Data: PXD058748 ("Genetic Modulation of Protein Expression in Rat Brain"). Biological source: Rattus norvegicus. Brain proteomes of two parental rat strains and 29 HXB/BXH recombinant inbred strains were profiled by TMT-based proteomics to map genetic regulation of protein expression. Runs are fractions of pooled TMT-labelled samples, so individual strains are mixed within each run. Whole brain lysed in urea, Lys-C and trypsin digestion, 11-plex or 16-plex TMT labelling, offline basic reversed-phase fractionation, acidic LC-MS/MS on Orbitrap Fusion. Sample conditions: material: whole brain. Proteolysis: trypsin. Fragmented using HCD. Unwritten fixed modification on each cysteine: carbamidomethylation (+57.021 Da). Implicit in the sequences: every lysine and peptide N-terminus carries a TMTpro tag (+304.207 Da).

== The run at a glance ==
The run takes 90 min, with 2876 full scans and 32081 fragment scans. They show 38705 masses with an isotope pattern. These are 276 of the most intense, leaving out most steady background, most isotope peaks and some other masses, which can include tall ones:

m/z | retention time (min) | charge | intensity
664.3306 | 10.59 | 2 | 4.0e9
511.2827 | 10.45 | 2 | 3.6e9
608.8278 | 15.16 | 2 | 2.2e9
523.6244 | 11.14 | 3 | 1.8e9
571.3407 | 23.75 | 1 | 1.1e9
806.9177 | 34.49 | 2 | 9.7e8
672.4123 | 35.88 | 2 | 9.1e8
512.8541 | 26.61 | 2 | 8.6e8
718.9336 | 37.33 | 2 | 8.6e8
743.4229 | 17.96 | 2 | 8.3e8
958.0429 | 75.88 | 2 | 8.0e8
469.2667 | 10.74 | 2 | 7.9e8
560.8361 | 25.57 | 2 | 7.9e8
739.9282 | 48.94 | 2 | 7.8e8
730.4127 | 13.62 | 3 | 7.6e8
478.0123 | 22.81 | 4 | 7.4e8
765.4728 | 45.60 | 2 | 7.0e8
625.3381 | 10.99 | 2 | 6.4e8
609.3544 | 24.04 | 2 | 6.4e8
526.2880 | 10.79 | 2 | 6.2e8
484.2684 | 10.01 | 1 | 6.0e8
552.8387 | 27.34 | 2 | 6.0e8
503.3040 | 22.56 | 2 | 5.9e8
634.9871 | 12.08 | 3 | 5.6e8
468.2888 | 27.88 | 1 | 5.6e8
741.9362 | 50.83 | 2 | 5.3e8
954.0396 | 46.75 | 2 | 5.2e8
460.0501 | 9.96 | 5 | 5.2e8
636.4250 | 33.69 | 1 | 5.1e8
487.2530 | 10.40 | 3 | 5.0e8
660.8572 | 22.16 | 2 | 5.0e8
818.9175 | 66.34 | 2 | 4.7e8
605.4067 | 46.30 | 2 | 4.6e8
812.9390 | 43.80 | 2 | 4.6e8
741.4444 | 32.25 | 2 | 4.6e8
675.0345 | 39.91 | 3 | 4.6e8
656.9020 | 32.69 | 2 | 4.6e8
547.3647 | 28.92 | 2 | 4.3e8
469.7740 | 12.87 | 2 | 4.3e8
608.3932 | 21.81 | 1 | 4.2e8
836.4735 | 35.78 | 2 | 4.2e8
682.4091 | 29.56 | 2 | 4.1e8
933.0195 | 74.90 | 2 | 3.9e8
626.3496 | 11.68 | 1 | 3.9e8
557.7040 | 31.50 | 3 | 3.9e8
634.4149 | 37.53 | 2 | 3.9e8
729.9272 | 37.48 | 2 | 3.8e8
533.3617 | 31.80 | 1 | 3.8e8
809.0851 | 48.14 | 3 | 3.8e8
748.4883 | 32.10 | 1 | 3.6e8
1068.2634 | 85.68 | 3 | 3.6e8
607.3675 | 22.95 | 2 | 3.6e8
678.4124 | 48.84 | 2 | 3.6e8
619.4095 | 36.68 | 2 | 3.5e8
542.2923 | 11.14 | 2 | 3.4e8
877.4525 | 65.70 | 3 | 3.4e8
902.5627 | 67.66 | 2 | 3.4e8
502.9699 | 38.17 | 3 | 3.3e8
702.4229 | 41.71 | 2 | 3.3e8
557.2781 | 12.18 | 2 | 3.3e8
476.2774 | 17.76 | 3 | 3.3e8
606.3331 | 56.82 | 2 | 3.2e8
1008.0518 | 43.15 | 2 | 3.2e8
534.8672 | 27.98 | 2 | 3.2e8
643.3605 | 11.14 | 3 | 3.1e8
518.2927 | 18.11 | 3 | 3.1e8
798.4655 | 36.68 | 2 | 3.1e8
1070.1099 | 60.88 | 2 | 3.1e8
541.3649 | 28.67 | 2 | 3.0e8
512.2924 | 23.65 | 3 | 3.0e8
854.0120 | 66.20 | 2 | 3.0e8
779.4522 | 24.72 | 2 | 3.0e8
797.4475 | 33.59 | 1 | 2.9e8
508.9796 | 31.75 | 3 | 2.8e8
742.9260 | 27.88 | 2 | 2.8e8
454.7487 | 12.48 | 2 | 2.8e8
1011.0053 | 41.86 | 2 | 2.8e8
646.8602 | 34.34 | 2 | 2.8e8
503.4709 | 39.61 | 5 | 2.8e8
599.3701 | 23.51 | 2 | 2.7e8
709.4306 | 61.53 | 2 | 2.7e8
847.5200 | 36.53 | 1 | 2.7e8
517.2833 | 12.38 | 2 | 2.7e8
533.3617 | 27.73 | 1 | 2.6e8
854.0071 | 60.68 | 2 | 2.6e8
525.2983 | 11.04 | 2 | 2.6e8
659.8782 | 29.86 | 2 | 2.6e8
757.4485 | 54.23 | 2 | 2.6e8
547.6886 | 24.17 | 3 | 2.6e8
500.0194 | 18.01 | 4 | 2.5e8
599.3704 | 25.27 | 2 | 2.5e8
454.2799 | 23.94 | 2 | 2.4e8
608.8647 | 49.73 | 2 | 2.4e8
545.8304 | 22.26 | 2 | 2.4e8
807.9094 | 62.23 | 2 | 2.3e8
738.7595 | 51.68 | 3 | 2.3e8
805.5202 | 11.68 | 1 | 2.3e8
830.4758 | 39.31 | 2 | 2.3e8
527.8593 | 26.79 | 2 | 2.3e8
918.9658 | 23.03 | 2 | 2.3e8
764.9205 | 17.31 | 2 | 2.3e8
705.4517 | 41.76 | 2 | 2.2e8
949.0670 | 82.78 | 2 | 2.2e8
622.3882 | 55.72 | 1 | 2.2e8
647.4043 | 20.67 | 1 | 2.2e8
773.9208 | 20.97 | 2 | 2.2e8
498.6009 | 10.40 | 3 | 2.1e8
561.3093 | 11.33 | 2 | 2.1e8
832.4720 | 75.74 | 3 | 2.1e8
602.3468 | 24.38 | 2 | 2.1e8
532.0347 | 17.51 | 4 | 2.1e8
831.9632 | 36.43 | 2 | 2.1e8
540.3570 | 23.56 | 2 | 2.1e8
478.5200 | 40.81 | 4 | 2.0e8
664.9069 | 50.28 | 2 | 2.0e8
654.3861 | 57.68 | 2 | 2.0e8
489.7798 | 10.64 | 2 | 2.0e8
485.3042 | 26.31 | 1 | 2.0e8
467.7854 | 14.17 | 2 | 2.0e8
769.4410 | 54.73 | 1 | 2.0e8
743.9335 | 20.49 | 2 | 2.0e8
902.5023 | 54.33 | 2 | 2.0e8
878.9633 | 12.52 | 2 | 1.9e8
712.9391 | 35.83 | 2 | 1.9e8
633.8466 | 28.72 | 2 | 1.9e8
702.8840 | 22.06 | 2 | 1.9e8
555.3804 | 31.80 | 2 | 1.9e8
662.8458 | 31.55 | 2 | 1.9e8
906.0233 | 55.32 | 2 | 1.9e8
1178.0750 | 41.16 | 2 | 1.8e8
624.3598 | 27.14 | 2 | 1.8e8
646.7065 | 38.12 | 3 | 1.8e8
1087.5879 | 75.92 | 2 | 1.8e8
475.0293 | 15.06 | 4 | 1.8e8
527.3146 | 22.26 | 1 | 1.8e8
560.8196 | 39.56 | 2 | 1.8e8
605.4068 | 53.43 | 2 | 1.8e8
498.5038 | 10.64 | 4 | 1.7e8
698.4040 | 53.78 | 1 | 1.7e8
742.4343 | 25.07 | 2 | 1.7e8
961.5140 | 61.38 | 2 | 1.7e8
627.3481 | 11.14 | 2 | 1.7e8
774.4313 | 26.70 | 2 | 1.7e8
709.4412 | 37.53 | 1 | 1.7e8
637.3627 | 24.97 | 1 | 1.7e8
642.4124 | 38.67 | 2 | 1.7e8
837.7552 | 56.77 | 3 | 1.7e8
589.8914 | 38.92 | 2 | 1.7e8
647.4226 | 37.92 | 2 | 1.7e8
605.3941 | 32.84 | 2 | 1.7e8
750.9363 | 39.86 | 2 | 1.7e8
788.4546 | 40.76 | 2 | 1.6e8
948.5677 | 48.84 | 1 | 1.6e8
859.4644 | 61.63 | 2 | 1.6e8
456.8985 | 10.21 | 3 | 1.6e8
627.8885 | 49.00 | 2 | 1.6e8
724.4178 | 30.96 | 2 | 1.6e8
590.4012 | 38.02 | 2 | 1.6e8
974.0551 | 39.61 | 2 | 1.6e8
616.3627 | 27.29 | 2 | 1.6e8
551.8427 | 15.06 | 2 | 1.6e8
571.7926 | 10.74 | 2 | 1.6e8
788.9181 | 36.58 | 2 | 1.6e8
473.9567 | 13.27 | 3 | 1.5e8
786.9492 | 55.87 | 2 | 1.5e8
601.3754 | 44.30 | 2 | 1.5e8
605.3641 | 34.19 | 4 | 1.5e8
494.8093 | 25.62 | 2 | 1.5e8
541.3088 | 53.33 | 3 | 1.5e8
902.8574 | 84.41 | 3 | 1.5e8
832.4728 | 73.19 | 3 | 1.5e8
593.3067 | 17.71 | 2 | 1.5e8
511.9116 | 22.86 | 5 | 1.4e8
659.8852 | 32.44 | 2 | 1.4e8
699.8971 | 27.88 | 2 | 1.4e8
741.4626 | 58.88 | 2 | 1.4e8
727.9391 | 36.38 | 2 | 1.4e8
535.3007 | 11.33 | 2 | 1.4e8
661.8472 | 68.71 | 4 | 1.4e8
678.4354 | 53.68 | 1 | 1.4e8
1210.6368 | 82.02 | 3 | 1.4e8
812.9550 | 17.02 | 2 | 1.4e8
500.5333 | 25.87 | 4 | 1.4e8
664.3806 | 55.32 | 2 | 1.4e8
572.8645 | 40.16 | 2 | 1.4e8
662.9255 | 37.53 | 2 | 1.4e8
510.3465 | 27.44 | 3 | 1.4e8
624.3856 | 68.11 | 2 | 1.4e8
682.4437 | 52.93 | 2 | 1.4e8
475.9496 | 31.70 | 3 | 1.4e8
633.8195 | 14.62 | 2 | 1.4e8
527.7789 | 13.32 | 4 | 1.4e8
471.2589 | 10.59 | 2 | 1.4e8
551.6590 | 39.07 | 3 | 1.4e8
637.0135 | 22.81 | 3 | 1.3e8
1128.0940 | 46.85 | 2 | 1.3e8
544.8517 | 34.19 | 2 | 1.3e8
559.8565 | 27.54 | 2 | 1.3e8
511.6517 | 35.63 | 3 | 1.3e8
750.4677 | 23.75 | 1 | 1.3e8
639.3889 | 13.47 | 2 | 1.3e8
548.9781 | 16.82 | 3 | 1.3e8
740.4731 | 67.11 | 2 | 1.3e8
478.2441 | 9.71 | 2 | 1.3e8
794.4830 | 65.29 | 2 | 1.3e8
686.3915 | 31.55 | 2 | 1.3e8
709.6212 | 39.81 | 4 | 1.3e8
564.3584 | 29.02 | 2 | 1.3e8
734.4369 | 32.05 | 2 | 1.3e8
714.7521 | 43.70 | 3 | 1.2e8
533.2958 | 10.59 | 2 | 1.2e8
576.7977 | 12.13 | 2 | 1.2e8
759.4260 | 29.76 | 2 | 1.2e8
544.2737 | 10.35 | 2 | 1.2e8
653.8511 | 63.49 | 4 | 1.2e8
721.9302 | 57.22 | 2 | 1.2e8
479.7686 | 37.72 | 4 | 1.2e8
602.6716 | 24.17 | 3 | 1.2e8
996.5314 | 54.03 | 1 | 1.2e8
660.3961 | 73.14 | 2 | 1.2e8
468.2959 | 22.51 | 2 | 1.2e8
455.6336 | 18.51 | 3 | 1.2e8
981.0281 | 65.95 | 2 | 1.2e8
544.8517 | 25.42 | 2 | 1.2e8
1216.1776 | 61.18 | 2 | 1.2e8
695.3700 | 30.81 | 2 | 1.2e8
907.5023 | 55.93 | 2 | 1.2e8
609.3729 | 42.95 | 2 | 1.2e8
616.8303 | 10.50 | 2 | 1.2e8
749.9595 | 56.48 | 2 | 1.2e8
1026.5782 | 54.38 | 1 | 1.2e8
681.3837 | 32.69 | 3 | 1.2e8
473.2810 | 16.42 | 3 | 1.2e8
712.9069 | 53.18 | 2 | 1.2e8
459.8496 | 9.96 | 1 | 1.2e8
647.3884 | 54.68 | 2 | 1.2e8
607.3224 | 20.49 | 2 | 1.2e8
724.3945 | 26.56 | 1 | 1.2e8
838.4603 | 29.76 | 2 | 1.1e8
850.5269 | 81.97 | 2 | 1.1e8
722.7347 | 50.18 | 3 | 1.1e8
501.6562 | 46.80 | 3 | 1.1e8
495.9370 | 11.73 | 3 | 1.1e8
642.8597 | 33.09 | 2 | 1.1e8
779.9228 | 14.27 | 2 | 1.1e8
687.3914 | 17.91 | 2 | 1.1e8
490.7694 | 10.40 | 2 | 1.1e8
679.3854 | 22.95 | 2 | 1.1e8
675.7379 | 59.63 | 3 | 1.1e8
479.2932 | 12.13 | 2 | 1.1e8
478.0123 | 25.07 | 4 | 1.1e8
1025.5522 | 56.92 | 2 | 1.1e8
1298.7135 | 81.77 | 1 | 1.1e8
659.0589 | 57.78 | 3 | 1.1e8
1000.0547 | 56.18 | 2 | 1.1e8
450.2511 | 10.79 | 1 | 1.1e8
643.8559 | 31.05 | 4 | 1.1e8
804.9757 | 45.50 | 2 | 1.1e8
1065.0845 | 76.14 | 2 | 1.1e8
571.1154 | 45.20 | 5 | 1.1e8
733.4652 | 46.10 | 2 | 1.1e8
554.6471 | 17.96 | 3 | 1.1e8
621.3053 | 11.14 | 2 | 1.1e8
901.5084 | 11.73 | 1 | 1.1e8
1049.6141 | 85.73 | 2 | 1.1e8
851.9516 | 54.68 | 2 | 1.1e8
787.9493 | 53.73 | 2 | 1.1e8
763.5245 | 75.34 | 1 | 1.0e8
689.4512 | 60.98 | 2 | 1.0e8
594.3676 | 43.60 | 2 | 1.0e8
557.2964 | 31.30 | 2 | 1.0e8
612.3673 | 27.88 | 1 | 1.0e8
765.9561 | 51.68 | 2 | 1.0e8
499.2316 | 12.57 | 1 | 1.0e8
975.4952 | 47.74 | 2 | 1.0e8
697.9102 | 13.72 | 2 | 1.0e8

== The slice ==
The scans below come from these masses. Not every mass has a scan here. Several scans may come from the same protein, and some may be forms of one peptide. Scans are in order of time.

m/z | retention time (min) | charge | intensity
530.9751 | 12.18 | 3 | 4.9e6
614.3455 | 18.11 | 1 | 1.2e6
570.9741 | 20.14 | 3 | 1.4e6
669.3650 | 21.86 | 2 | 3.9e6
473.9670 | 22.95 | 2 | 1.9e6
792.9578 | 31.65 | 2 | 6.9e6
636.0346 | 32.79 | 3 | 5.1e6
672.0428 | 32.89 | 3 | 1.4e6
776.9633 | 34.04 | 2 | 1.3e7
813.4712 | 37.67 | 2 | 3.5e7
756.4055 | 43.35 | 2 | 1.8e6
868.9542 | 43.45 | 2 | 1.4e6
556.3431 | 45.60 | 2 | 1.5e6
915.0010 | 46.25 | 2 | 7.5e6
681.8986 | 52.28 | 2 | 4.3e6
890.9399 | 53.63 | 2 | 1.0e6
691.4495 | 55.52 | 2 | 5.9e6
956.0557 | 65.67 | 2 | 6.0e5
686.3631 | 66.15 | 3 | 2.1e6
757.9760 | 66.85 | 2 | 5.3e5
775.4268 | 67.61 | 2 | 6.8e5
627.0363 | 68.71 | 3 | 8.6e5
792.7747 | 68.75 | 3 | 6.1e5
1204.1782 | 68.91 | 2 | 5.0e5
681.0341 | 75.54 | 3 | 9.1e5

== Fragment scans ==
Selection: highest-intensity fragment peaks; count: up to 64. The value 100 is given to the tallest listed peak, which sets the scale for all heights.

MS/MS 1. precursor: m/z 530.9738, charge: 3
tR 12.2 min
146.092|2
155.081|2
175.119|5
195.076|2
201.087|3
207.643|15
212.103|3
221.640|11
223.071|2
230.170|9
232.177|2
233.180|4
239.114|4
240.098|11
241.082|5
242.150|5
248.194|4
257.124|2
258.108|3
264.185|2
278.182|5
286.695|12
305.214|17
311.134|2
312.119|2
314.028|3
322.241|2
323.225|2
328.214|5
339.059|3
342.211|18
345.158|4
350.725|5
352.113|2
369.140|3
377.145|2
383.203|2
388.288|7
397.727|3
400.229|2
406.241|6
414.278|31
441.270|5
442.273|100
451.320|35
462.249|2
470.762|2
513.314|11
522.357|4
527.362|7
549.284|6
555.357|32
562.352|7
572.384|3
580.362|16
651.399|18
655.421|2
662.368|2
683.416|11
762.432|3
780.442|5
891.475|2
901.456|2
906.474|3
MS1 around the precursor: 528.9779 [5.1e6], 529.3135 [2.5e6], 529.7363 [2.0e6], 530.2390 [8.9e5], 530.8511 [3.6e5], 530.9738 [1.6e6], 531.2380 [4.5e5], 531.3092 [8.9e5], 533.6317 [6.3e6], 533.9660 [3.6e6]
Potential peptides:
1. HLQQEAEK [0.99]
Protein: GRB10 interacting GYF protein 1 (Gigyf1, A0ABK0LD97)
Labelled peaks: y1 (451.320) | y2 (580.362) | y3 (651.399) | y4 (780.442) | b1 (442.273) | b1^2 (221.640) | b2 (555.357) | b2^2 (278.182) | b3 (683.416) | b3^2 (342.211) | b4^2 (406.241) | b5^2 (470.762) | y2-18 (562.352) | y4-18 (762.432) | y5-17 (891.475) | b4-17^2 (397.727) | b5-17^2 (462.249) | a1 (414.278) | a2 (527.362) | a3 (655.421) | int(EA) (201.087) | int(QE-18) (240.098) | int(LQ) (242.150) | int(QQ) (257.124) | int(QE) (258.108) | intact tag (305.214)

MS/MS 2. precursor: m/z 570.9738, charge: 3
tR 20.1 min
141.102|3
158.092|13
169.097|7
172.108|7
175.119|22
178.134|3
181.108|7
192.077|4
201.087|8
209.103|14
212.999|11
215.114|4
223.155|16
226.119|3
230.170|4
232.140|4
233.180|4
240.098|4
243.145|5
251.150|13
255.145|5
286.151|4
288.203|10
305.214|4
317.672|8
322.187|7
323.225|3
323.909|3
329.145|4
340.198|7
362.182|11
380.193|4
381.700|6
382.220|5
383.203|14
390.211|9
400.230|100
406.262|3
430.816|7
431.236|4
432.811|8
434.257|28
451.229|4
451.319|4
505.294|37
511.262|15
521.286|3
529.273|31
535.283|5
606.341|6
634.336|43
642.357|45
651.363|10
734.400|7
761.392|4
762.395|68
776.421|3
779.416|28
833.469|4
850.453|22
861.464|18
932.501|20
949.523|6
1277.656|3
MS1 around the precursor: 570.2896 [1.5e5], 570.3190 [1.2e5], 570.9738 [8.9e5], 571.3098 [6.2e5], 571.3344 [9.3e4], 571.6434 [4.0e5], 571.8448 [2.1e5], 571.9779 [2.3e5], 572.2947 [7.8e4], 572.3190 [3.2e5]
Potential peptides:
1. EAEQVAHIEPAGR [0.99]
Protein: Bromodomain containing 7 (Brd7, A0A0G2JTM7)
Labelled peaks: y1 (175.119) | y2 (232.140) | y4 (400.230) | y5 (529.273) | y6 (642.357) | y7 (779.416) | y7^2 (390.211) | y8 (850.453) | y9 (949.523) | y12 (1277.656) | b1 (434.257) | b2 (505.294) | b3 (634.336) | b4 (762.395) | b5 (861.464) | b6 (932.501) | b7^2 (535.283) | y1-17 (158.092) | y2-17 (215.114) | y3-17 (286.151) | y4-18 (382.220) | y4-17 (383.203) | y5-18 (511.262) | y7-17^2 (381.700) | a1 (406.262) | a3 (606.341) | a4 (734.400) | a5 (833.469) | int(PA-28) (141.102) | int(PA) (169.097) | int(AH-28) (181.108) | int(AE) (201.087) | int(AH) (209.103) | int(HI-28) (223.155) | int(PAG) (226.119) | int(HI) (251.150) | int(AHI) (322.187) | int(AEQ) (329.145) | int(HIE-18) (362.182) | int(HIE) (380.193) | int(AHIE) (451.229) | intact tag (305.214)

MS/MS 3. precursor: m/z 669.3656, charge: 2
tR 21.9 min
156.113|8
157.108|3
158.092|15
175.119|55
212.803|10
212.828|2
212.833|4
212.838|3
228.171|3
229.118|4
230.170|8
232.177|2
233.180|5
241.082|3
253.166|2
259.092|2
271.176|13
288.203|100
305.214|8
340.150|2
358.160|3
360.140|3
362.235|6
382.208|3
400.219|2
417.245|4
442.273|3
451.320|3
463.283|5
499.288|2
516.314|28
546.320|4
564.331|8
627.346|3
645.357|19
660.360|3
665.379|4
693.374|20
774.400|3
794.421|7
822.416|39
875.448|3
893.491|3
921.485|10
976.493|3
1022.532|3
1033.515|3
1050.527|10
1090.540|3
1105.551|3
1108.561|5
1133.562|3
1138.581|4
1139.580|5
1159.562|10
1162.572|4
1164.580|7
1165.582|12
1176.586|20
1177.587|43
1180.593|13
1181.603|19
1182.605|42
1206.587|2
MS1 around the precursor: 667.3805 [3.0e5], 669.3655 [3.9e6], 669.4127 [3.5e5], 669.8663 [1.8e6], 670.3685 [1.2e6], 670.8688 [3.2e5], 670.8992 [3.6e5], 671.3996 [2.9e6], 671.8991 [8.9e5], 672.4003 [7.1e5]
Potential peptides:
1. GTTEEVELR [0.99]
Protein: Ribosome quality control complex subunit NEMF (Nemf, A0A8I6A9M7)
Labelled peaks: y1 (175.119) | y2 (288.203) | y3 (417.245) | y4 (516.314) | y5 (645.357) | y6 (774.400) | y7 (875.448) | y8 (976.493) | b1 (362.235) | b2 (463.283) | b3 (564.331) | b4 (693.374) | b5 (822.416) | b6 (921.485) | b7 (1050.527) | y1-18 (157.108) | y1-17 (158.092) | y2-17 (271.176) | y3-17 (400.219) | y4-17 (499.288) | y5-18 (627.346) | b3-18 (546.320) | a4 (665.379) | a5 (794.421) | a6 (893.491) | a7 (1022.532) | parent-18^2 (660.360) | int(EV) (229.118) | int(EE-18) (241.082) | int(EE) (259.092) | int(EEV-18) (340.150) | int(EEV) (358.160) | int(TEE) (360.140) | intact tag (305.214)

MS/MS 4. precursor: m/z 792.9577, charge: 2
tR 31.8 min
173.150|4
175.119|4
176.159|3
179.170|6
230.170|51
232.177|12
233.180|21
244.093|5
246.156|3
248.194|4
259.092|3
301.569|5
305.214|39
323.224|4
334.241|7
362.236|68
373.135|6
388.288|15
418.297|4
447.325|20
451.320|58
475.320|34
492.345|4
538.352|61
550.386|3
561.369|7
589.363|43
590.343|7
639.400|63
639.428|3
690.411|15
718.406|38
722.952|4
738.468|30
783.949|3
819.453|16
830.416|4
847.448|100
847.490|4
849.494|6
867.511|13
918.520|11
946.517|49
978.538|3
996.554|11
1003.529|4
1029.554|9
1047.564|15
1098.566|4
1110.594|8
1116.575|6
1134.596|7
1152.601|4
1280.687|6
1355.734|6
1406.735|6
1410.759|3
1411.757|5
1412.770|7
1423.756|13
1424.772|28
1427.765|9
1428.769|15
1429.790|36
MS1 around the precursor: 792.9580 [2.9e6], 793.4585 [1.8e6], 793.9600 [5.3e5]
Potential peptides:
1. GLNEEVTSK [0.99]
Protein: Coiled-coil domain-containing protein 32 (Ccdc32, Q561K4)
Labelled peaks: y1 (451.320) | y2 (538.352) | y3 (639.400) | y4 (738.468) | y5 (867.511) | y6 (996.554) | y7 (1110.594) | b1 (362.236) | b2 (475.320) | b3 (589.363) | b4 (718.406) | b5 (847.448) | b6 (946.517) | b7 (1047.564) | b8 (1134.596) | y5-18 (849.494) | y6-18 (978.538) | b5-17 (830.416) | b7-18 (1029.554) | a1 (334.241) | a2 (447.325) | a3 (561.369) | a4 (690.411) | a5 (819.453) | a6 (918.520) | parent-18^2 (783.949) | int(NE) (244.093) | int(EE) (259.092) | int(NEE) (373.135) | intact tag (305.214)

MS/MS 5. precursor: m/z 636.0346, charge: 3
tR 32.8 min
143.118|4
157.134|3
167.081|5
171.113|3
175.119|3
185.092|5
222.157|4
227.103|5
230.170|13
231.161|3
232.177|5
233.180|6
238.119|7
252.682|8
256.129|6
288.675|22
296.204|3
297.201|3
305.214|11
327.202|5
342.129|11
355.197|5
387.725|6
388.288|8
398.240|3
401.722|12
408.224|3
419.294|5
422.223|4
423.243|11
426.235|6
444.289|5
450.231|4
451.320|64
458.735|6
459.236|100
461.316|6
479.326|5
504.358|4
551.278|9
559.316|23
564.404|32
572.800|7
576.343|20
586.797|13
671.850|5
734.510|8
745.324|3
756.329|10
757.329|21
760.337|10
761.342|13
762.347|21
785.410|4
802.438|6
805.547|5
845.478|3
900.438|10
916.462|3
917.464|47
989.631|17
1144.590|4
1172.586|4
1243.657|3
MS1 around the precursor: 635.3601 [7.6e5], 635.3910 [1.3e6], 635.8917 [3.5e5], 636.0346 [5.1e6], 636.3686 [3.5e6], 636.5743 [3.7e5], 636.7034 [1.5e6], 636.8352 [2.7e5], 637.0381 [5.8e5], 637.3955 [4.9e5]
Potential peptides:
1. RDPEDPSAVALK [0.99]
Protein: Phosphatidylinositol 4-kinase beta (Pi4kb, O08561)
Labelled peaks: y1 (451.320) | y2 (564.404) | y4 (734.510) | y5 (805.547) | y7 (989.631) | b1 (461.316) | b1^2 (231.161) | b2 (576.343) | b2^2 (288.675) | b4 (802.438) | b4^2 (401.722) | b5 (917.464) | b5^2 (459.236) | b7^2 (551.278) | b8 (1172.586) | b8^2 (586.797) | b10^2 (671.850) | b2-17 (559.316) | b4-17 (785.410) | b5-17 (900.438) | b5-18^2 (450.231) | a8 (1144.590) | int(AV-28) (143.118) | int(PS-18) (167.081) | int(AV) (171.113) | int(PS) (185.092) | int(PE) (227.103) | int(PSA-18) (238.119) | int(PSA) (256.129) | int(DPE) (342.129) | int(PSAV) (355.197) | int(PSAVA) (426.235) | intact tag (305.214)

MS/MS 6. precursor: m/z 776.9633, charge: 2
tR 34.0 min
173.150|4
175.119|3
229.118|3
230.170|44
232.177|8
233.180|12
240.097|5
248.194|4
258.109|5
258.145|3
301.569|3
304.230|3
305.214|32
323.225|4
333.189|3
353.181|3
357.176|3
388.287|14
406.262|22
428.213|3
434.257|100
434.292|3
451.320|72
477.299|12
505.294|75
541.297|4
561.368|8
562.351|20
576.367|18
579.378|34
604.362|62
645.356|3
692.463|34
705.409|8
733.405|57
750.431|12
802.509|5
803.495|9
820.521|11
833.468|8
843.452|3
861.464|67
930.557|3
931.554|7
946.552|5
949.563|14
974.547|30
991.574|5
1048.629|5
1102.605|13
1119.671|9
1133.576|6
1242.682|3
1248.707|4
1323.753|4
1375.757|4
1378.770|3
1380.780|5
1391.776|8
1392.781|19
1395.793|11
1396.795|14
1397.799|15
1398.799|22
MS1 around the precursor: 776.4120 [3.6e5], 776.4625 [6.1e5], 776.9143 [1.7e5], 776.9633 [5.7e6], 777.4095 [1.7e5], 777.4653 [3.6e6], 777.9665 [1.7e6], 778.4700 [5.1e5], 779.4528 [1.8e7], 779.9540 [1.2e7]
Potential peptides:
1. EAVEQLQK [0.99]
Protein: Apolipoprotein A-IV (Apoa4, P02651)
Labelled peaks: y1 (451.320) | y2 (579.378) | y3 (692.463) | y4 (820.521) | y5 (949.563) | y6 (1048.629) | y7 (1119.671) | b1 (434.257) | b2 (505.294) | b3 (604.362) | b4 (733.405) | b5 (861.464) | b6 (974.547) | b7 (1102.605) | y1-17 (434.292) | y2-18 (561.368) | y2-17 (562.351) | y4-18 (802.509) | y4-17 (803.495) | y5-18 (931.554) | b5-18 (843.452) | a1 (406.262) | a2 (477.299) | a3 (576.367) | a4 (705.409) | a5 (833.468) | a6 (946.552) | int(VE) (229.118) | int(EQ-18) (240.097) | int(EQ) (258.109) | int(VEQ) (357.176) | int(AVEQ) (428.213) | intact tag (305.214)

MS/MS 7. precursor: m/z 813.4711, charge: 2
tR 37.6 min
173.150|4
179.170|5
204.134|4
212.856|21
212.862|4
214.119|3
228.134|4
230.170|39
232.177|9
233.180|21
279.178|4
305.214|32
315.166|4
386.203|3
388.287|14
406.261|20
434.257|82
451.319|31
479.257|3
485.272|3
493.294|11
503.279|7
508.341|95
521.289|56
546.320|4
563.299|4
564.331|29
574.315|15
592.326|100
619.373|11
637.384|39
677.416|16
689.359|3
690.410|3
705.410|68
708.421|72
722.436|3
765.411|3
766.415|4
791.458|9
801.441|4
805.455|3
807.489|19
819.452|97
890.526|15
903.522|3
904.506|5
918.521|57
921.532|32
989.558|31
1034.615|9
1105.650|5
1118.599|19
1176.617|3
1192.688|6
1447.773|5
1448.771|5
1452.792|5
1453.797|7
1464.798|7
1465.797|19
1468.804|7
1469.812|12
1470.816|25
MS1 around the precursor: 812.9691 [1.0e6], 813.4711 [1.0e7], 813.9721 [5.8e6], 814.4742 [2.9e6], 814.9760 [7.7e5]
Potential peptides:
1. ESAINVAEGK [0.99]
Protein: Stomatin-like protein 2, mitochondrial (Stoml2, Q4FZT0)
Labelled peaks: y1 (451.319) | y2 (508.341) | y3 (637.384) | y4 (708.421) | y5 (807.489) | y6 (921.532) | y7 (1034.615) | y8 (1105.650) | y9 (1192.688) | b1 (434.257) | b2 (521.289) | b3 (592.326) | b4 (705.410) | b5 (819.452) | b6 (918.521) | b7 (989.558) | b8 (1118.599) | y3-18 (619.373) | y4-18 (690.410) | y6-18 (903.522) | y6-17 (904.506) | b2-18 (503.279) | b3-18 (574.315) | b5-18 (801.441) | a1 (406.261) | a2 (493.294) | a3 (564.331) | a4 (677.416) | a5 (791.458) | a6 (890.526) | int(NV) (214.119) | int(IN) (228.134) | int(SAIN) (386.203) | intact tag (305.214)

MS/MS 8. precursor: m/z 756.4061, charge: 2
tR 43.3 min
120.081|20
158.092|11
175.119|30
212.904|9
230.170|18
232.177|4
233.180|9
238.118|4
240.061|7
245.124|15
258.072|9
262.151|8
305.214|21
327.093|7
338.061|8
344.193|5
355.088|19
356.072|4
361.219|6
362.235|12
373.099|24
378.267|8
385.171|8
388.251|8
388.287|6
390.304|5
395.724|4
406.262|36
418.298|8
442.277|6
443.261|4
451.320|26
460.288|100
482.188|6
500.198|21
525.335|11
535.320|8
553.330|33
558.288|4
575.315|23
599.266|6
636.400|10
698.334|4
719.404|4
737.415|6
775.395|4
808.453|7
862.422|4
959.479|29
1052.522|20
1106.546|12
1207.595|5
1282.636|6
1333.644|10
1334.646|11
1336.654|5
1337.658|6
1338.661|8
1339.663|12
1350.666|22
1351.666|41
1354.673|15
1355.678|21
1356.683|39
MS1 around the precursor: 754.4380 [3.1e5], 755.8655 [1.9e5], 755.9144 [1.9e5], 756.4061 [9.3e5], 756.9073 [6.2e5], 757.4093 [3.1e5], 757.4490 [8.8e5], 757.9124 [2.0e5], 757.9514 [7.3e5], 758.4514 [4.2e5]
Potential peptides:
1. TFPSAEDVVSR [0.99]
Protein: Lysine-specific demethylase PHF2 (Phf2, A0A8I5ZVJ1)
Labelled peaks: y1 (175.119) | y2 (262.151) | y3 (361.219) | y4 (460.288) | y5 (575.315) | y7 (775.395) | y8 (862.422) | y9 (959.479) | y10 (1106.546) | b1 (406.262) | b2 (553.330) | b4 (737.415) | b5 (808.453) | b7 (1052.522) | y1-17 (158.092) | y2-17 (245.124) | y3-17 (344.193) | y4-18 (442.277) | y4-17 (443.261) | y5-17 (558.288) | b2-18 (535.320) | b4-18 (719.404) | a1 (378.267) | a2 (525.335) | int(PSAE) (385.171) | int(PSAED) (500.198) | int(PSAEDV) (599.266) | imm(F) (120.081) | intact tag (305.214)

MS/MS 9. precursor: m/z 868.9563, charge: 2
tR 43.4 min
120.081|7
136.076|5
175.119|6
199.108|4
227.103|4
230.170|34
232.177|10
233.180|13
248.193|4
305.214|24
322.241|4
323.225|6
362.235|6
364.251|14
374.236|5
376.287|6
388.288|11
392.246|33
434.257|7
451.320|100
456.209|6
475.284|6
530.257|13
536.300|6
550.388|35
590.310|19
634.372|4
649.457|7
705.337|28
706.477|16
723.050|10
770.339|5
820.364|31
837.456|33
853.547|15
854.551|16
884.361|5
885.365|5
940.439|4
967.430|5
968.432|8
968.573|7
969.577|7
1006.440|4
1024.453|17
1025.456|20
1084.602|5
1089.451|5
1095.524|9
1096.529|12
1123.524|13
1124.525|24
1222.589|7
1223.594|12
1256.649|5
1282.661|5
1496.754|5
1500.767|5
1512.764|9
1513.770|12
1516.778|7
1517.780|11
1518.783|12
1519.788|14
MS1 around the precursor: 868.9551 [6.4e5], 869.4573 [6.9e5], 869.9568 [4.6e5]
Potential peptides:
1. SM[Oxidation]DDDFGVVK [0.99]
Protein: Dishevelled segment polarity protein 3 (Dvl3, D4ADV8)
Labelled peaks: y1 (451.320) | y2 (550.388) | y3 (649.457) | y4 (706.477) | y5 (853.547) | y6 (968.573) | b1 (392.246) | b5 (884.361) | b2-64 (475.284) | b3-64 (590.310) | b4-64 (705.337) | b5-64 (820.364) | b6-64 (967.430) | b7-64 (1024.453) | b8-64 (1123.524) | b9-64 (1222.589) | a1 (364.251) | imm(F) (120.081) | intact tag (305.214) | y5 M+1 (854.551) | b5 M+1 (885.365) | y6 M+1 (969.577) | b7-64 M+1 (1025.456)

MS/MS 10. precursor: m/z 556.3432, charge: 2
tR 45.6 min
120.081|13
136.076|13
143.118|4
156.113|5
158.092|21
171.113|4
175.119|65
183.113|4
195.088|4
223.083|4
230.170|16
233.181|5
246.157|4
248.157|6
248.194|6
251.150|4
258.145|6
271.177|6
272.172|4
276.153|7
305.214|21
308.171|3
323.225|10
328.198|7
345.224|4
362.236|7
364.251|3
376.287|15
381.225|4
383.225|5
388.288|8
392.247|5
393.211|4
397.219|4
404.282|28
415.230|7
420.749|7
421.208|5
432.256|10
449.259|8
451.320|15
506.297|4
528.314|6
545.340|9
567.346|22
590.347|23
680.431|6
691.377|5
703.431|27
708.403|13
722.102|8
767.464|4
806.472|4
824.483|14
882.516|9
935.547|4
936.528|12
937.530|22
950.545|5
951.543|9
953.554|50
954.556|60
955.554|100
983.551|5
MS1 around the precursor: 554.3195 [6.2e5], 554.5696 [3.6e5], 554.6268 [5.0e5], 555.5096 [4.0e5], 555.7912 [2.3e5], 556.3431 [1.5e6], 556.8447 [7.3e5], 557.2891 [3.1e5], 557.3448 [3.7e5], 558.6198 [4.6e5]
Potential peptides:
1. VYLSGLR [0.99]
Protein: STE20-related kinase adapter protein alpha (Strada, Q7TNZ6)
Labelled peaks: y1 (175.119) | y3 (345.224) | y4 (432.256) | y5 (545.340) | y6 (708.403) | b1 (404.282) | b2 (567.346) | b3 (680.431) | b4 (767.464) | b5 (824.483) | y1-17 (158.092) | y2-17 (271.177) | y3-17 (328.198) | y4-17 (415.230) | y5-17 (528.314) | y6-17 (691.377) | b5-18 (806.472) | a1 (376.287) | int(LSG) (258.145) | int(YLSG) (421.208) | imm(Y) (136.076) | intact tag (305.214)

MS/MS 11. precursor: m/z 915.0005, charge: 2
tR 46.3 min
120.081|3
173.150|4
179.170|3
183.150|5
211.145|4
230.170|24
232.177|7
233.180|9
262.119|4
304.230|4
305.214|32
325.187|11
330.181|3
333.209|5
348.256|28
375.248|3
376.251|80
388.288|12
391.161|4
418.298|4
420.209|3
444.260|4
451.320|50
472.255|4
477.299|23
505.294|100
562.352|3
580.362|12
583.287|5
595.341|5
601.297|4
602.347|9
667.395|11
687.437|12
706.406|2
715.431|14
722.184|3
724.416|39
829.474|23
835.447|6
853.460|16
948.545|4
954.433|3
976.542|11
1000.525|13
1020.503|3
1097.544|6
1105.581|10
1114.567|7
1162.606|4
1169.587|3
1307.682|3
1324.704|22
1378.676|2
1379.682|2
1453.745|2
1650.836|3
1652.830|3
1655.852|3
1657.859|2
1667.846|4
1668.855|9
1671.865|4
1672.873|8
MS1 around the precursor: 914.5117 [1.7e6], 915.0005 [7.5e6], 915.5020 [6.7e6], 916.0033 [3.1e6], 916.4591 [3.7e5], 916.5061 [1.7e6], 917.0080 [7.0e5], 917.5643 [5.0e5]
Potential peptides:
1. AEPLNFEGSEK [0.99]
Protein: Beta-hexosaminidase subunit beta (Hexb, Q6AXR4)
Labelled peaks: y1 (451.320) | y2 (580.362) | y3 (667.395) | y4 (724.416) | y5 (853.460) | y6 (1000.525) | y7 (1114.567) | y9 (1324.704) | y10 (1453.745) | b1 (376.251) | b2 (505.294) | b3 (602.347) | b4 (715.431) | b5 (829.474) | b6 (976.542) | b7 (1105.581) | b8 (1162.606) | b10 (1378.676) | y2-18 (562.352) | y4-18 (706.406) | y5-18 (835.447) | y7-17 (1097.544) | y9-17 (1307.682) | a1 (348.256) | a2 (477.299) | a4 (687.437) | a6 (948.545) | int(PL-28) (183.150) | int(PL) (211.145) | int(NF) (262.119) | int(PLN) (325.187) | int(NFE) (391.161) | int(PLNF) (472.255) | int(PLNFE) (601.297) | imm(F) (120.081) | intact tag (305.214) | b10 M+1 (1379.682)

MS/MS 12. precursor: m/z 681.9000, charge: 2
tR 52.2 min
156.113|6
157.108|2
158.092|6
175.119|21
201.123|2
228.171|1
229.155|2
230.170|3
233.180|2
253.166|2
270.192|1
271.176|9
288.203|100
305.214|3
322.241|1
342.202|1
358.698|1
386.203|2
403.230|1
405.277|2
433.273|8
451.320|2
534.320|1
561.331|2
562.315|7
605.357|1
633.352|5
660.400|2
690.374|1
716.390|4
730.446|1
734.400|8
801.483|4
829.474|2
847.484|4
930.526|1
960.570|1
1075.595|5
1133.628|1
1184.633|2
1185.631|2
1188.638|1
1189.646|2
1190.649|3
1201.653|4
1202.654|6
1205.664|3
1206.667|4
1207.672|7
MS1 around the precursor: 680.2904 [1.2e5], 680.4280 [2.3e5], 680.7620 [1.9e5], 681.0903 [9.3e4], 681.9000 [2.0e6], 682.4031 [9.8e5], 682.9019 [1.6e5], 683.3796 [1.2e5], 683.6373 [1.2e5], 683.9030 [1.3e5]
Potential peptides:
1. QEATLLDLR [0.99]
Protein: Trafficking protein particle complex subunit 10 (Trappc10, F1MAQ4)
Labelled peaks: y1 (175.119) | y2 (288.203) | y3 (403.230) | y6 (730.446) | y7 (801.483) | y8 (930.526) | b1 (433.273) | b2 (562.315) | b3 (633.352) | b4 (734.400) | b5 (847.484) | b6 (960.570) | b7 (1075.595) | y1-18 (157.108) | y1-17 (158.092) | y2-18 (270.192) | y2-17 (271.176) | y3-17 (386.203) | b4-18 (716.390) | b5-18 (829.474) | a1 (405.277) | a2 (534.320) | a3 (605.357) | int(LLD) (342.202) | intact tag (305.214)

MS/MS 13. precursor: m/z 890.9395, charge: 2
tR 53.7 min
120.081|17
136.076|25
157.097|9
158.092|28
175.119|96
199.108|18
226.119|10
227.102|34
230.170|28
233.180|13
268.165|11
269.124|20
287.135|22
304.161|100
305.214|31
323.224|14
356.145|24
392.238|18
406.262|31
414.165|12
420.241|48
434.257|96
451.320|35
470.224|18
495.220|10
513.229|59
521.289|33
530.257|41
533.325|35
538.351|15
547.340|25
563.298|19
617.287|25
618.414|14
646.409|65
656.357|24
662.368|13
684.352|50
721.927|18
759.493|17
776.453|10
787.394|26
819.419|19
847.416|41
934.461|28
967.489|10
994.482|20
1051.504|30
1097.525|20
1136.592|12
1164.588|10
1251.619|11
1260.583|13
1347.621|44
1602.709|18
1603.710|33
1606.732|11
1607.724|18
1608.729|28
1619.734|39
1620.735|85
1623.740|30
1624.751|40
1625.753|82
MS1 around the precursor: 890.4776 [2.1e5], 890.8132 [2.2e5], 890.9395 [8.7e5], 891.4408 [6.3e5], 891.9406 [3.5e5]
Potential peptides:
1. ESYYFGLSPEER [0.99]
Protein: ubiquitinyl hydrolase 1 (Otud4, A0ABK0LA32)
Labelled peaks: y1 (175.119) | y2 (304.161) | y4 (530.257) | y5 (617.287) | y7 (787.394) | y8 (934.461) | y9 (1097.525) | y10 (1260.583) | y11 (1347.621) | b1 (434.257) | b2 (521.289) | b3 (684.352) | b4 (847.416) | b5 (994.482) | b6 (1051.504) | b7 (1164.588) | b8 (1251.619) | y1-17 (158.092) | y2-17 (287.135) | y4-17 (513.229) | a1 (406.262) | a3 (656.357) | a4 (819.419) | a7 (1136.592) | int(PE-28) (199.108) | int(PE) (227.102) | int(PEE) (356.145) | int(SYY) (414.165) | imm(F) (120.081) | imm(Y) (136.076) | intact tag (305.214)

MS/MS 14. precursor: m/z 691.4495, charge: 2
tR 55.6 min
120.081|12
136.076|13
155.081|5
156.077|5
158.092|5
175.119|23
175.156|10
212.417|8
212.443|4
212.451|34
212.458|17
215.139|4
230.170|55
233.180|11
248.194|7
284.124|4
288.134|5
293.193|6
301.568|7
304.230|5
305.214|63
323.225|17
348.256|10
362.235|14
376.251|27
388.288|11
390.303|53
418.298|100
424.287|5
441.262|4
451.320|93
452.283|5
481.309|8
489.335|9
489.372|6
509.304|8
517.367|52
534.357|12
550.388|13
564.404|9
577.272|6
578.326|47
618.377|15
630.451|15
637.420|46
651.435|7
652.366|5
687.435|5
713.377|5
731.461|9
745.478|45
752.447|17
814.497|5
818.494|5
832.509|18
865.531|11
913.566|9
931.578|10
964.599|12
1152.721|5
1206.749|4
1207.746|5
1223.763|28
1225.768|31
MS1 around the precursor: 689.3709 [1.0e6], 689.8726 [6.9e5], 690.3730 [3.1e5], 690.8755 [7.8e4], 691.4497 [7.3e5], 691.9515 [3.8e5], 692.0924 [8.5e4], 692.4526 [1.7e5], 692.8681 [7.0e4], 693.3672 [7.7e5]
Potential peptides:
1. IVLDSVK [0.99]
Protein: Tubulin-specific chaperone A (Tbca, Q6PEC1)
Labelled peaks: y1 (451.320) | y2 (550.388) | y3 (637.420) | y4 (752.447) | y5 (865.531) | y6 (964.599) | b1 (418.298) | b2 (517.367) | b3 (630.451) | b4 (745.478) | b5 (832.509) | b6 (931.578) | b5-18 (814.497) | b6-18 (913.566) | a1 (390.303) | a2 (489.372) | intact tag (305.214)

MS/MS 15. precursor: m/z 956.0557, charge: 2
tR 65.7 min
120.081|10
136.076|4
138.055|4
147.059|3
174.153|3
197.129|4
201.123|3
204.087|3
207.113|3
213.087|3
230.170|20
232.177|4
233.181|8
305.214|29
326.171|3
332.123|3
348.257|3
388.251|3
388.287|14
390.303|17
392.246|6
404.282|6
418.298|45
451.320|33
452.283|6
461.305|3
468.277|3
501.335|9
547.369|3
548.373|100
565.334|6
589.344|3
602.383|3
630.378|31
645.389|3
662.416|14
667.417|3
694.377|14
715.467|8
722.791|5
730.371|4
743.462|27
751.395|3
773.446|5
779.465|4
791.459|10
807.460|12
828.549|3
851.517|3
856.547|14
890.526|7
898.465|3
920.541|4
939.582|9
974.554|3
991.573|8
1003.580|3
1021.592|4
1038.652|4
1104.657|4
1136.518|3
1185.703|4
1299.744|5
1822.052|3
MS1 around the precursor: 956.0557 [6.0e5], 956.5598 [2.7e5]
Potential peptides:
1. LM[Oxidation]EIITVENPK [0.99]
Protein: Golgi brefeldin A resistant guanine nucleotide exchange factor 1 (Gbf1, F1M8X9)
Labelled peaks: y1 (451.320) | y2 (548.373) | y3 (662.416) | y4 (791.459) | y5 (890.526) | y6 (991.573) | y7 (1104.657) | b1 (418.298) | b2 (565.334) | b3 (694.377) | b4 (807.460) | b5 (920.541) | b6 (1021.592) | y3-17 (645.389) | y4-18 (773.446) | y6-17 (974.554) | b2-64 (501.335) | b3-64 (630.378) | b4-64 (743.462) | b5-64 (856.547) | b6-18 (1003.580) | b8-64 (1185.703) | b9-64 (1299.744) | a1 (390.303) | a4 (779.465) | int(TV) (201.123) | intact tag (305.214)

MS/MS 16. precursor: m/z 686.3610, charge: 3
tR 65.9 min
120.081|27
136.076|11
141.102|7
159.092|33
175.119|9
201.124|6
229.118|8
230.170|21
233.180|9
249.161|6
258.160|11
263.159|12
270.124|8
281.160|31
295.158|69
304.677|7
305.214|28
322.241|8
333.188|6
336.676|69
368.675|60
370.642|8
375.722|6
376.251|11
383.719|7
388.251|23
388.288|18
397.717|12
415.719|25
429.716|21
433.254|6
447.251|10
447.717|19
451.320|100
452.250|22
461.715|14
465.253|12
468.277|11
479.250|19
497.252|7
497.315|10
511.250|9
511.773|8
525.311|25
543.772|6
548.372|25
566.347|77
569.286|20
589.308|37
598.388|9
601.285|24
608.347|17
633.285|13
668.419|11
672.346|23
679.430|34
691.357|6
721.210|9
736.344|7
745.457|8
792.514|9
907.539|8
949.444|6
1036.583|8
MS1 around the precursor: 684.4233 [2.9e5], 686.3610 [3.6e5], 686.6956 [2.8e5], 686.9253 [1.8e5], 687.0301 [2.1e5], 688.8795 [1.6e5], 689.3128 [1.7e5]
Potential peptides:
1. M[Oxidation]HM[Oxidation]WVEDLLDK [0.99]
Protein: Prenylcysteine oxidase 1 (Pcyox1, Q99ML5)
Labelled peaks: y1 (451.320) | y2 (566.347) | y3 (679.430) | y4 (792.514) | y5 (907.539) | y6 (1036.583) | b1 (452.250) | b2 (589.308) | b2^2 (295.158) | b3 (736.344) | b3^2 (368.675) | b4^2 (461.715) | b5^2 (511.250) | b7^2 (633.285) | y4-17^2 (388.251) | b2-64 (525.311) | b3-64 (672.346) | int(VE-28) (201.124) | int(VE) (229.118) | imm(W) (159.092) | intact tag (305.214)

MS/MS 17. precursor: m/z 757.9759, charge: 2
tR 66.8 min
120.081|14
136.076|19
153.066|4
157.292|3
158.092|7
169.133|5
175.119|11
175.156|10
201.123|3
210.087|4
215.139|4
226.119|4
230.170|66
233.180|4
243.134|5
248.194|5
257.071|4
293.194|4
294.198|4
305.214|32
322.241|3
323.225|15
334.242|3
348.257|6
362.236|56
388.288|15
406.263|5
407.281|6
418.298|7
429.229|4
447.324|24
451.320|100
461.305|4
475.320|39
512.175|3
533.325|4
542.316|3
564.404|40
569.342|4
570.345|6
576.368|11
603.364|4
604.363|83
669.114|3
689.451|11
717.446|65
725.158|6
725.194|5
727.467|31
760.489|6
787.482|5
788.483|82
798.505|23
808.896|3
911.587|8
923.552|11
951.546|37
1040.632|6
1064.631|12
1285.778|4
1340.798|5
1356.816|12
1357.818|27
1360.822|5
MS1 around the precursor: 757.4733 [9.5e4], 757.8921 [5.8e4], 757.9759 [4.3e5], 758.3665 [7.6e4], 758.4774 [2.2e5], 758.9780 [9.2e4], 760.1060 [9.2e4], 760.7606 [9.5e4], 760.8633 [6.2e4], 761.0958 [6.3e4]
Potential peptides:
1. GIELAYLK [0.99]
Protein: Deoxyguanosine kinase (Dguok, D3ZDE4)
Labelled peaks: y1 (451.320) | y2 (564.404) | y3 (727.467) | y4 (798.505) | y5 (911.587) | y6 (1040.632) | b1 (362.236) | b2 (475.320) | b3 (604.363) | b4 (717.446) | b5 (788.483) | b6 (951.546) | b7 (1064.631) | a1 (334.242) | a2 (447.324) | a3 (576.368) | a4 (689.451) | a5 (760.489) | a6 (923.552) | int(IE-28) (215.139) | int(IE) (243.134) | imm(Y) (136.076) | intact tag (305.214)

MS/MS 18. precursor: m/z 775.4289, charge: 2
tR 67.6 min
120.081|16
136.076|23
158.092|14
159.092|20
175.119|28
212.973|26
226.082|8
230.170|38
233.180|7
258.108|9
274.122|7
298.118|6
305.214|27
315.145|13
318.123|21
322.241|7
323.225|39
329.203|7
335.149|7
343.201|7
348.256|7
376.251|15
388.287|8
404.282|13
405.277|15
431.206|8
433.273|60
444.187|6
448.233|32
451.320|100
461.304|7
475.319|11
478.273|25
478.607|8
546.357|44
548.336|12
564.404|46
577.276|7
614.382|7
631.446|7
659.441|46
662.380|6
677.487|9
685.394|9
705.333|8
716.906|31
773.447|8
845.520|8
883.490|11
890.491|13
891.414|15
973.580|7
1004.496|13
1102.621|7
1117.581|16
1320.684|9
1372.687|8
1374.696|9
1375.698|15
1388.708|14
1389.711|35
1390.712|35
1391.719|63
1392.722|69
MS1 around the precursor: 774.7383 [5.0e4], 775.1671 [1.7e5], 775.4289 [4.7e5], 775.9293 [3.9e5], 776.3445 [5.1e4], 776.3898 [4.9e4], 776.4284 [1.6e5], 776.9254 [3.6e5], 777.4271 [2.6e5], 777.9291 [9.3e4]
Potential peptides:
1. QLLWQELCR [0.99]
Protein: Proline dehydrogenase (Prodh, F1MAR6)
Labelled peaks: y1 (175.119) | y2 (335.149) | y3 (448.233) | y4 (577.276) | y5 (705.333) | y6 (891.414) | y7 (1004.496) | y8 (1117.581) | b1 (433.273) | b2 (546.357) | b3 (659.441) | b4 (845.520) | b5 (973.580) | b6 (1102.621) | y1-17 (158.092) | y2-17 (318.123) | y3-17 (431.206) | a1 (405.277) | a3 (631.446) | int(WQE) (444.187) | imm(W) (159.092) | intact tag (305.214)

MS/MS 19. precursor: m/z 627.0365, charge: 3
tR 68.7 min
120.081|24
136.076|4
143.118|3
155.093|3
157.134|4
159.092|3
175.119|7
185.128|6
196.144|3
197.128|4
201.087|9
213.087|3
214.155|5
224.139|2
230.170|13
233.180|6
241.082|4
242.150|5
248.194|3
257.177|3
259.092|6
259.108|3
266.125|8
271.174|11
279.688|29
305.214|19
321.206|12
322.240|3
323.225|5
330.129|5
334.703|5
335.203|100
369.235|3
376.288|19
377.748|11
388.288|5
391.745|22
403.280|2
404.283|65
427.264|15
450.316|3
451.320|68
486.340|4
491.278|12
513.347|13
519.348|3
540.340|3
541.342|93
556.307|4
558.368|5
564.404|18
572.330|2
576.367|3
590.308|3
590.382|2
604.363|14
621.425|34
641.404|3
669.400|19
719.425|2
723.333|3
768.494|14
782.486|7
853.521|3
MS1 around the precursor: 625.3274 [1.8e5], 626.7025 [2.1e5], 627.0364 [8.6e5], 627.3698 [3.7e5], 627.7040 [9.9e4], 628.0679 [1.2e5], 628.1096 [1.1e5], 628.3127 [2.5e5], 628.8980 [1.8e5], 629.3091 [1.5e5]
Potential peptides:
1. VHQLAEEFGLK [0.99]
Protein: DNA-binding protein SMUBP-2 (Ighmbp2, Q9EQN5)
Labelled peaks: y1 (451.320) | y2 (564.404) | y3 (621.425) | y4 (768.494) | b1 (404.283) | b2 (541.342) | b2^2 (271.174) | b3 (669.400) | b3^2 (335.203) | b4 (782.486) | b4^2 (391.745) | b5 (853.521) | b5^2 (427.264) | b7^2 (556.307) | a1 (376.288) | a2 (513.347) | a3 (641.404) | int(LA-28) (157.134) | int(LA) (185.128) | int(AE) (201.087) | int(QL-28) (214.155) | int(EE-18) (241.082) | int(QL) (242.150) | int(EE) (259.092) | int(HQ) (266.125) | int(AEE) (330.129) | imm(F) (120.081) | intact tag (305.214)

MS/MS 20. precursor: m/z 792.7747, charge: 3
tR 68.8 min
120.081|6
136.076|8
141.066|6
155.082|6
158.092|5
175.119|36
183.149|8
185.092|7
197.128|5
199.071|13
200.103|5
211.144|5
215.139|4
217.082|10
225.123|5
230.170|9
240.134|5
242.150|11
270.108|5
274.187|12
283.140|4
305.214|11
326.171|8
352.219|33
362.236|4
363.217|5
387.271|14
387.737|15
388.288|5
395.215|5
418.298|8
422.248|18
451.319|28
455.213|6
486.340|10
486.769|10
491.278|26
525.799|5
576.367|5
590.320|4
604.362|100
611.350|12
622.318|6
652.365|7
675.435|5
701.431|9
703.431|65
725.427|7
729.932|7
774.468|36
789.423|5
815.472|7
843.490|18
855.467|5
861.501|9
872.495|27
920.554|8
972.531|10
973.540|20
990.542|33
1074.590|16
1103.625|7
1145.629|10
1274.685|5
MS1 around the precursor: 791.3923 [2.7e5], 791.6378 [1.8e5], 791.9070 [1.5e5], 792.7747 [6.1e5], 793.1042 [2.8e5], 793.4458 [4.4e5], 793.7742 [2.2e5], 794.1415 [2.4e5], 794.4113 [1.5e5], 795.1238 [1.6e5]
Potential peptides:
1. GELVASEIQATTGNSQVLVR [0.99]
Protein: NADP-retinol dehydrogenase (Rdh11, Q6TUD3)
Labelled peaks: y1 (175.119) | y2 (274.187) | y3 (387.271) | y4 (486.340) | y6 (701.431) | y7 (815.472) | y8 (872.495) | y9 (973.540) | y10 (1074.590) | y11 (1145.629) | b1 (362.236) | b2 (491.278) | b3 (604.362) | b4 (703.431) | b5 (774.468) | b6 (861.501) | b7 (990.542) | b8 (1103.625) | y1-17 (158.092) | y8-17 (855.467) | b6-18 (843.490) | b7-18 (972.531) | a3 (576.367) | a4 (675.435) | int(SE-18) (199.071) | int(QA) (200.103) | int(SE) (217.082) | int(IQ) (242.150) | intact tag (305.214)

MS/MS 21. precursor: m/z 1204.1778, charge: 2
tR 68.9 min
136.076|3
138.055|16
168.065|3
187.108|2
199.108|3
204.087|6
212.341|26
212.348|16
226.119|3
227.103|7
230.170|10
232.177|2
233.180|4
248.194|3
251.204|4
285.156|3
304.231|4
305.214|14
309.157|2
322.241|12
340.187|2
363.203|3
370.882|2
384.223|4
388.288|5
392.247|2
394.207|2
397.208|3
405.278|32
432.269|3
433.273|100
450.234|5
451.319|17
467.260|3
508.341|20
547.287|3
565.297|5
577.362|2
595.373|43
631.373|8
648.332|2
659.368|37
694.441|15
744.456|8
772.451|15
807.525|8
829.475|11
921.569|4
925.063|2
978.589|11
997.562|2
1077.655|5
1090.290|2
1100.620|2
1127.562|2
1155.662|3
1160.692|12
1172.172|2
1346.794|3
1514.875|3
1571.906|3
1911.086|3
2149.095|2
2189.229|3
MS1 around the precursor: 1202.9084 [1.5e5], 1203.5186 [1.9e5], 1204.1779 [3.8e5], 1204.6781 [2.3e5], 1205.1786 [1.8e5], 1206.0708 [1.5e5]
Potential peptides:
1. QPEIGPASVM[Oxidation]VGNLVSGK [0.99]
Protein: Disco-interacting protein 2 homolog C (Dip2c, D3ZZB0)
Labelled peaks: y1 (451.319) | y2 (508.341) | y3 (595.373) | y4 (694.441) | y5 (807.525) | y6 (921.569) | y7 (978.589) | y8 (1077.655) | b1 (433.273) | b3 (659.368) | b4 (772.451) | b5 (829.475) | b7 (997.562) | y3-18 (577.362) | y9-64 (1160.692) | y11-64 (1346.794) | y13-64 (1514.875) | y14-64 (1571.906) | y17-64 (1911.086) | a1 (405.278) | a3 (631.373) | a4 (744.456) | parent-64^2 (1172.172) | int(SV) (187.108) | int(PE-28) (199.108) | int(GPA) (226.119) | int(PE) (227.103) | int(GNL) (285.156) | int(PEI) (340.187) | int(VGNL) (384.223) | int(PEIG) (397.208) | int(PEIGPA) (565.297) | intact tag (305.214)

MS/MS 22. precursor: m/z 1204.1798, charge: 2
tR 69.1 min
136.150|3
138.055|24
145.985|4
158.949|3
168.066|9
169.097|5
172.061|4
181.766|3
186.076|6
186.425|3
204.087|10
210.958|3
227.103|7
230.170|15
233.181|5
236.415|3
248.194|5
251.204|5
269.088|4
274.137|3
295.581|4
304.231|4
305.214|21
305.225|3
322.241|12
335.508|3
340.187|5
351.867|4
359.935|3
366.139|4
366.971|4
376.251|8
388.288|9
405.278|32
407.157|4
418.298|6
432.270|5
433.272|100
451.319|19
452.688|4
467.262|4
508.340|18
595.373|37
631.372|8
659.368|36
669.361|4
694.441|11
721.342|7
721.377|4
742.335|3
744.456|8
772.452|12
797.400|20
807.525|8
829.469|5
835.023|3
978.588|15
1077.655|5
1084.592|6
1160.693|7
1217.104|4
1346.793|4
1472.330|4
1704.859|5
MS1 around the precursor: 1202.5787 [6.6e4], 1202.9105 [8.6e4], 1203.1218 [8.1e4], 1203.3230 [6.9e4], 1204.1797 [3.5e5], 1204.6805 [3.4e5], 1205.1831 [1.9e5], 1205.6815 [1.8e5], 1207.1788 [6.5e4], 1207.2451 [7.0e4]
The same precursor as scan 21 and at about the same time. The peaks in common include that scan's b5, y1, y2, y3, y4, y5, y7 and y8.
Potential peptides:
1. QPEIGPASVM[Oxidation]VGNLVSGK [0.99]
Protein: Disco-interacting protein 2 homolog C (Dip2c, D3ZZB0)
Labelled peaks: y1 (451.319) | y2 (508.340) | y3 (595.373) | y4 (694.441) | y5 (807.525) | y7 (978.588) | y8 (1077.655) | b1 (433.272) | b3 (659.368) | b4 (772.452) | b5 (829.469) | b8 (1084.592) | y9-64 (1160.693) | y11-64 (1346.793) | a1 (405.278) | a3 (631.372) | a4 (744.456) | int(PA) (169.097) | int(PE) (227.103) | int(PEI) (340.187) | intact tag (305.214)

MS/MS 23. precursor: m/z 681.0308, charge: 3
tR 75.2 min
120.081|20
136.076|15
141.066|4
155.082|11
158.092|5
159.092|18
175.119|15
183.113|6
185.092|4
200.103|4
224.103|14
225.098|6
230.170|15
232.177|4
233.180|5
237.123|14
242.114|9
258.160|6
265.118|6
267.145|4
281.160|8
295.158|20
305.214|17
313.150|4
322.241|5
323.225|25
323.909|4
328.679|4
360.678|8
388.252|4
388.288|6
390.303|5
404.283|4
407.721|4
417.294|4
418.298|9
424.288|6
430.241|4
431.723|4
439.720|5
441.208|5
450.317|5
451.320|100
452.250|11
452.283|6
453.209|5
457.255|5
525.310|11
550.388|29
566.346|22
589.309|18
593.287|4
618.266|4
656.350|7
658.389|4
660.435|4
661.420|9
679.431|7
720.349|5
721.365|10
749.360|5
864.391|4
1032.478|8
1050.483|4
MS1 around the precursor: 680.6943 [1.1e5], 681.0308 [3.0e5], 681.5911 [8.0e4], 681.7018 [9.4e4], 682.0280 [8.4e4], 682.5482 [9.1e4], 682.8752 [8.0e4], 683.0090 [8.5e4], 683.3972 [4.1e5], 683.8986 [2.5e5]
Compared with scan 16, the neutral mass is about 15.99 Da lighter. Recurring here: scan 16's b1, b2, b2^2, y1, y2 and y3. Shifted by that mass, divided by the ion's charge: that scan's b3 to 720.349, b3^2 to 360.678.
Potential peptides:
1. M[Oxidation]HMWVEDLLDK [0.95]
Protein: Prenylcysteine oxidase 1 (Pcyox1, Q99ML5)
Labelled peaks: y1 (451.320) | y2 (566.346) | y3 (679.431) | b1 (452.250) | b2 (589.309) | b2^2 (295.158) | b3 (720.349) | b3^2 (360.678) | y3-18 (661.420) | y4-17^2 (388.252) | b2-64 (525.310) | b3-64 (656.350) | imm(W) (159.092) | intact tag (305.214)

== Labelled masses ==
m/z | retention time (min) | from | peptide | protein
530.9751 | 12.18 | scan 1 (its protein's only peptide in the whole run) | HLQQEAEK | Gigyf1 (rests on one peptide)
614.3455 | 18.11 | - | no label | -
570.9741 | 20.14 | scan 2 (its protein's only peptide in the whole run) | EAEQVAHIEPAGR | Brd7 (rests on one peptide)
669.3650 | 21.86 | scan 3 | GTTEEVELR | Nemf
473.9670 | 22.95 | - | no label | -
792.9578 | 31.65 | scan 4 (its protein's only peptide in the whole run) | GLNEEVTSK | Ccdc32 (rests on one peptide)
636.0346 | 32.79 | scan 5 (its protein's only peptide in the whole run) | RDPEDPSAVALK | Pi4kb (rests on one peptide)
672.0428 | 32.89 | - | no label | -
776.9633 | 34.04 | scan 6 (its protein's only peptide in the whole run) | EAVEQLQK | Apoa4 (rests on one peptide)
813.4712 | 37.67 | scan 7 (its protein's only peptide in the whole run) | ESAINVAEGK | Stoml2 (rests on one peptide)
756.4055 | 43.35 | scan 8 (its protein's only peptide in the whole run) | TFPSAEDVVSR | Phf2 (rests on one peptide)
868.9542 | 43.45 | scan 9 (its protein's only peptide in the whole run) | SM[Oxidation]DDDFGVVK | Dvl3 (rests on one peptide)
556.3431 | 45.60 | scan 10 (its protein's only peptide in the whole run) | VYLSGLR | Strada (rests on one peptide)
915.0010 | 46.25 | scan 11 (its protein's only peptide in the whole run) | AEPLNFEGSEK | Hexb (rests on one peptide)
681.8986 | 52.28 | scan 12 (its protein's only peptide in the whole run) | QEATLLDLR | Trappc10 (rests on one peptide)
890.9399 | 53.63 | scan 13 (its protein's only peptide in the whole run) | ESYYFGLSPEER | Otud4 (rests on one peptide)
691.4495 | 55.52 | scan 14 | IVLDSVK | Tbca
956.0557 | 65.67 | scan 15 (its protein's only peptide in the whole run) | LM[Oxidation]EIITVENPK | Gbf1 (rests on one peptide)
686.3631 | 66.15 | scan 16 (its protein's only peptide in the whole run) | M[Oxidation]HM[Oxidation]WVEDLLDK | Pcyox1 (rests on one peptide)
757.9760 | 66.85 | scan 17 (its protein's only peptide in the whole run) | GIELAYLK | Dguok (rests on one peptide)
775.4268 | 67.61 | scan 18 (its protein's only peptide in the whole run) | QLLWQELCR | Prodh (rests on one peptide)
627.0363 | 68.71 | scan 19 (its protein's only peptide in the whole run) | VHQLAEEFGLK | Ighmbp2 (rests on one peptide)
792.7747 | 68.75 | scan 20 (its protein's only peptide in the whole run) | GELVASEIQATTGNSQVLVR | Rdh11 (rests on one peptide)
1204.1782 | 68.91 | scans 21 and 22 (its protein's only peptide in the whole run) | QPEIGPASVM[Oxidation]VGNLVSGK | Dip2c (rests on one peptide)
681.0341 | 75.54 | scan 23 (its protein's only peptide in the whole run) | M[Oxidation]HMWVEDLLDK | Pcyox1 (rests on one peptide)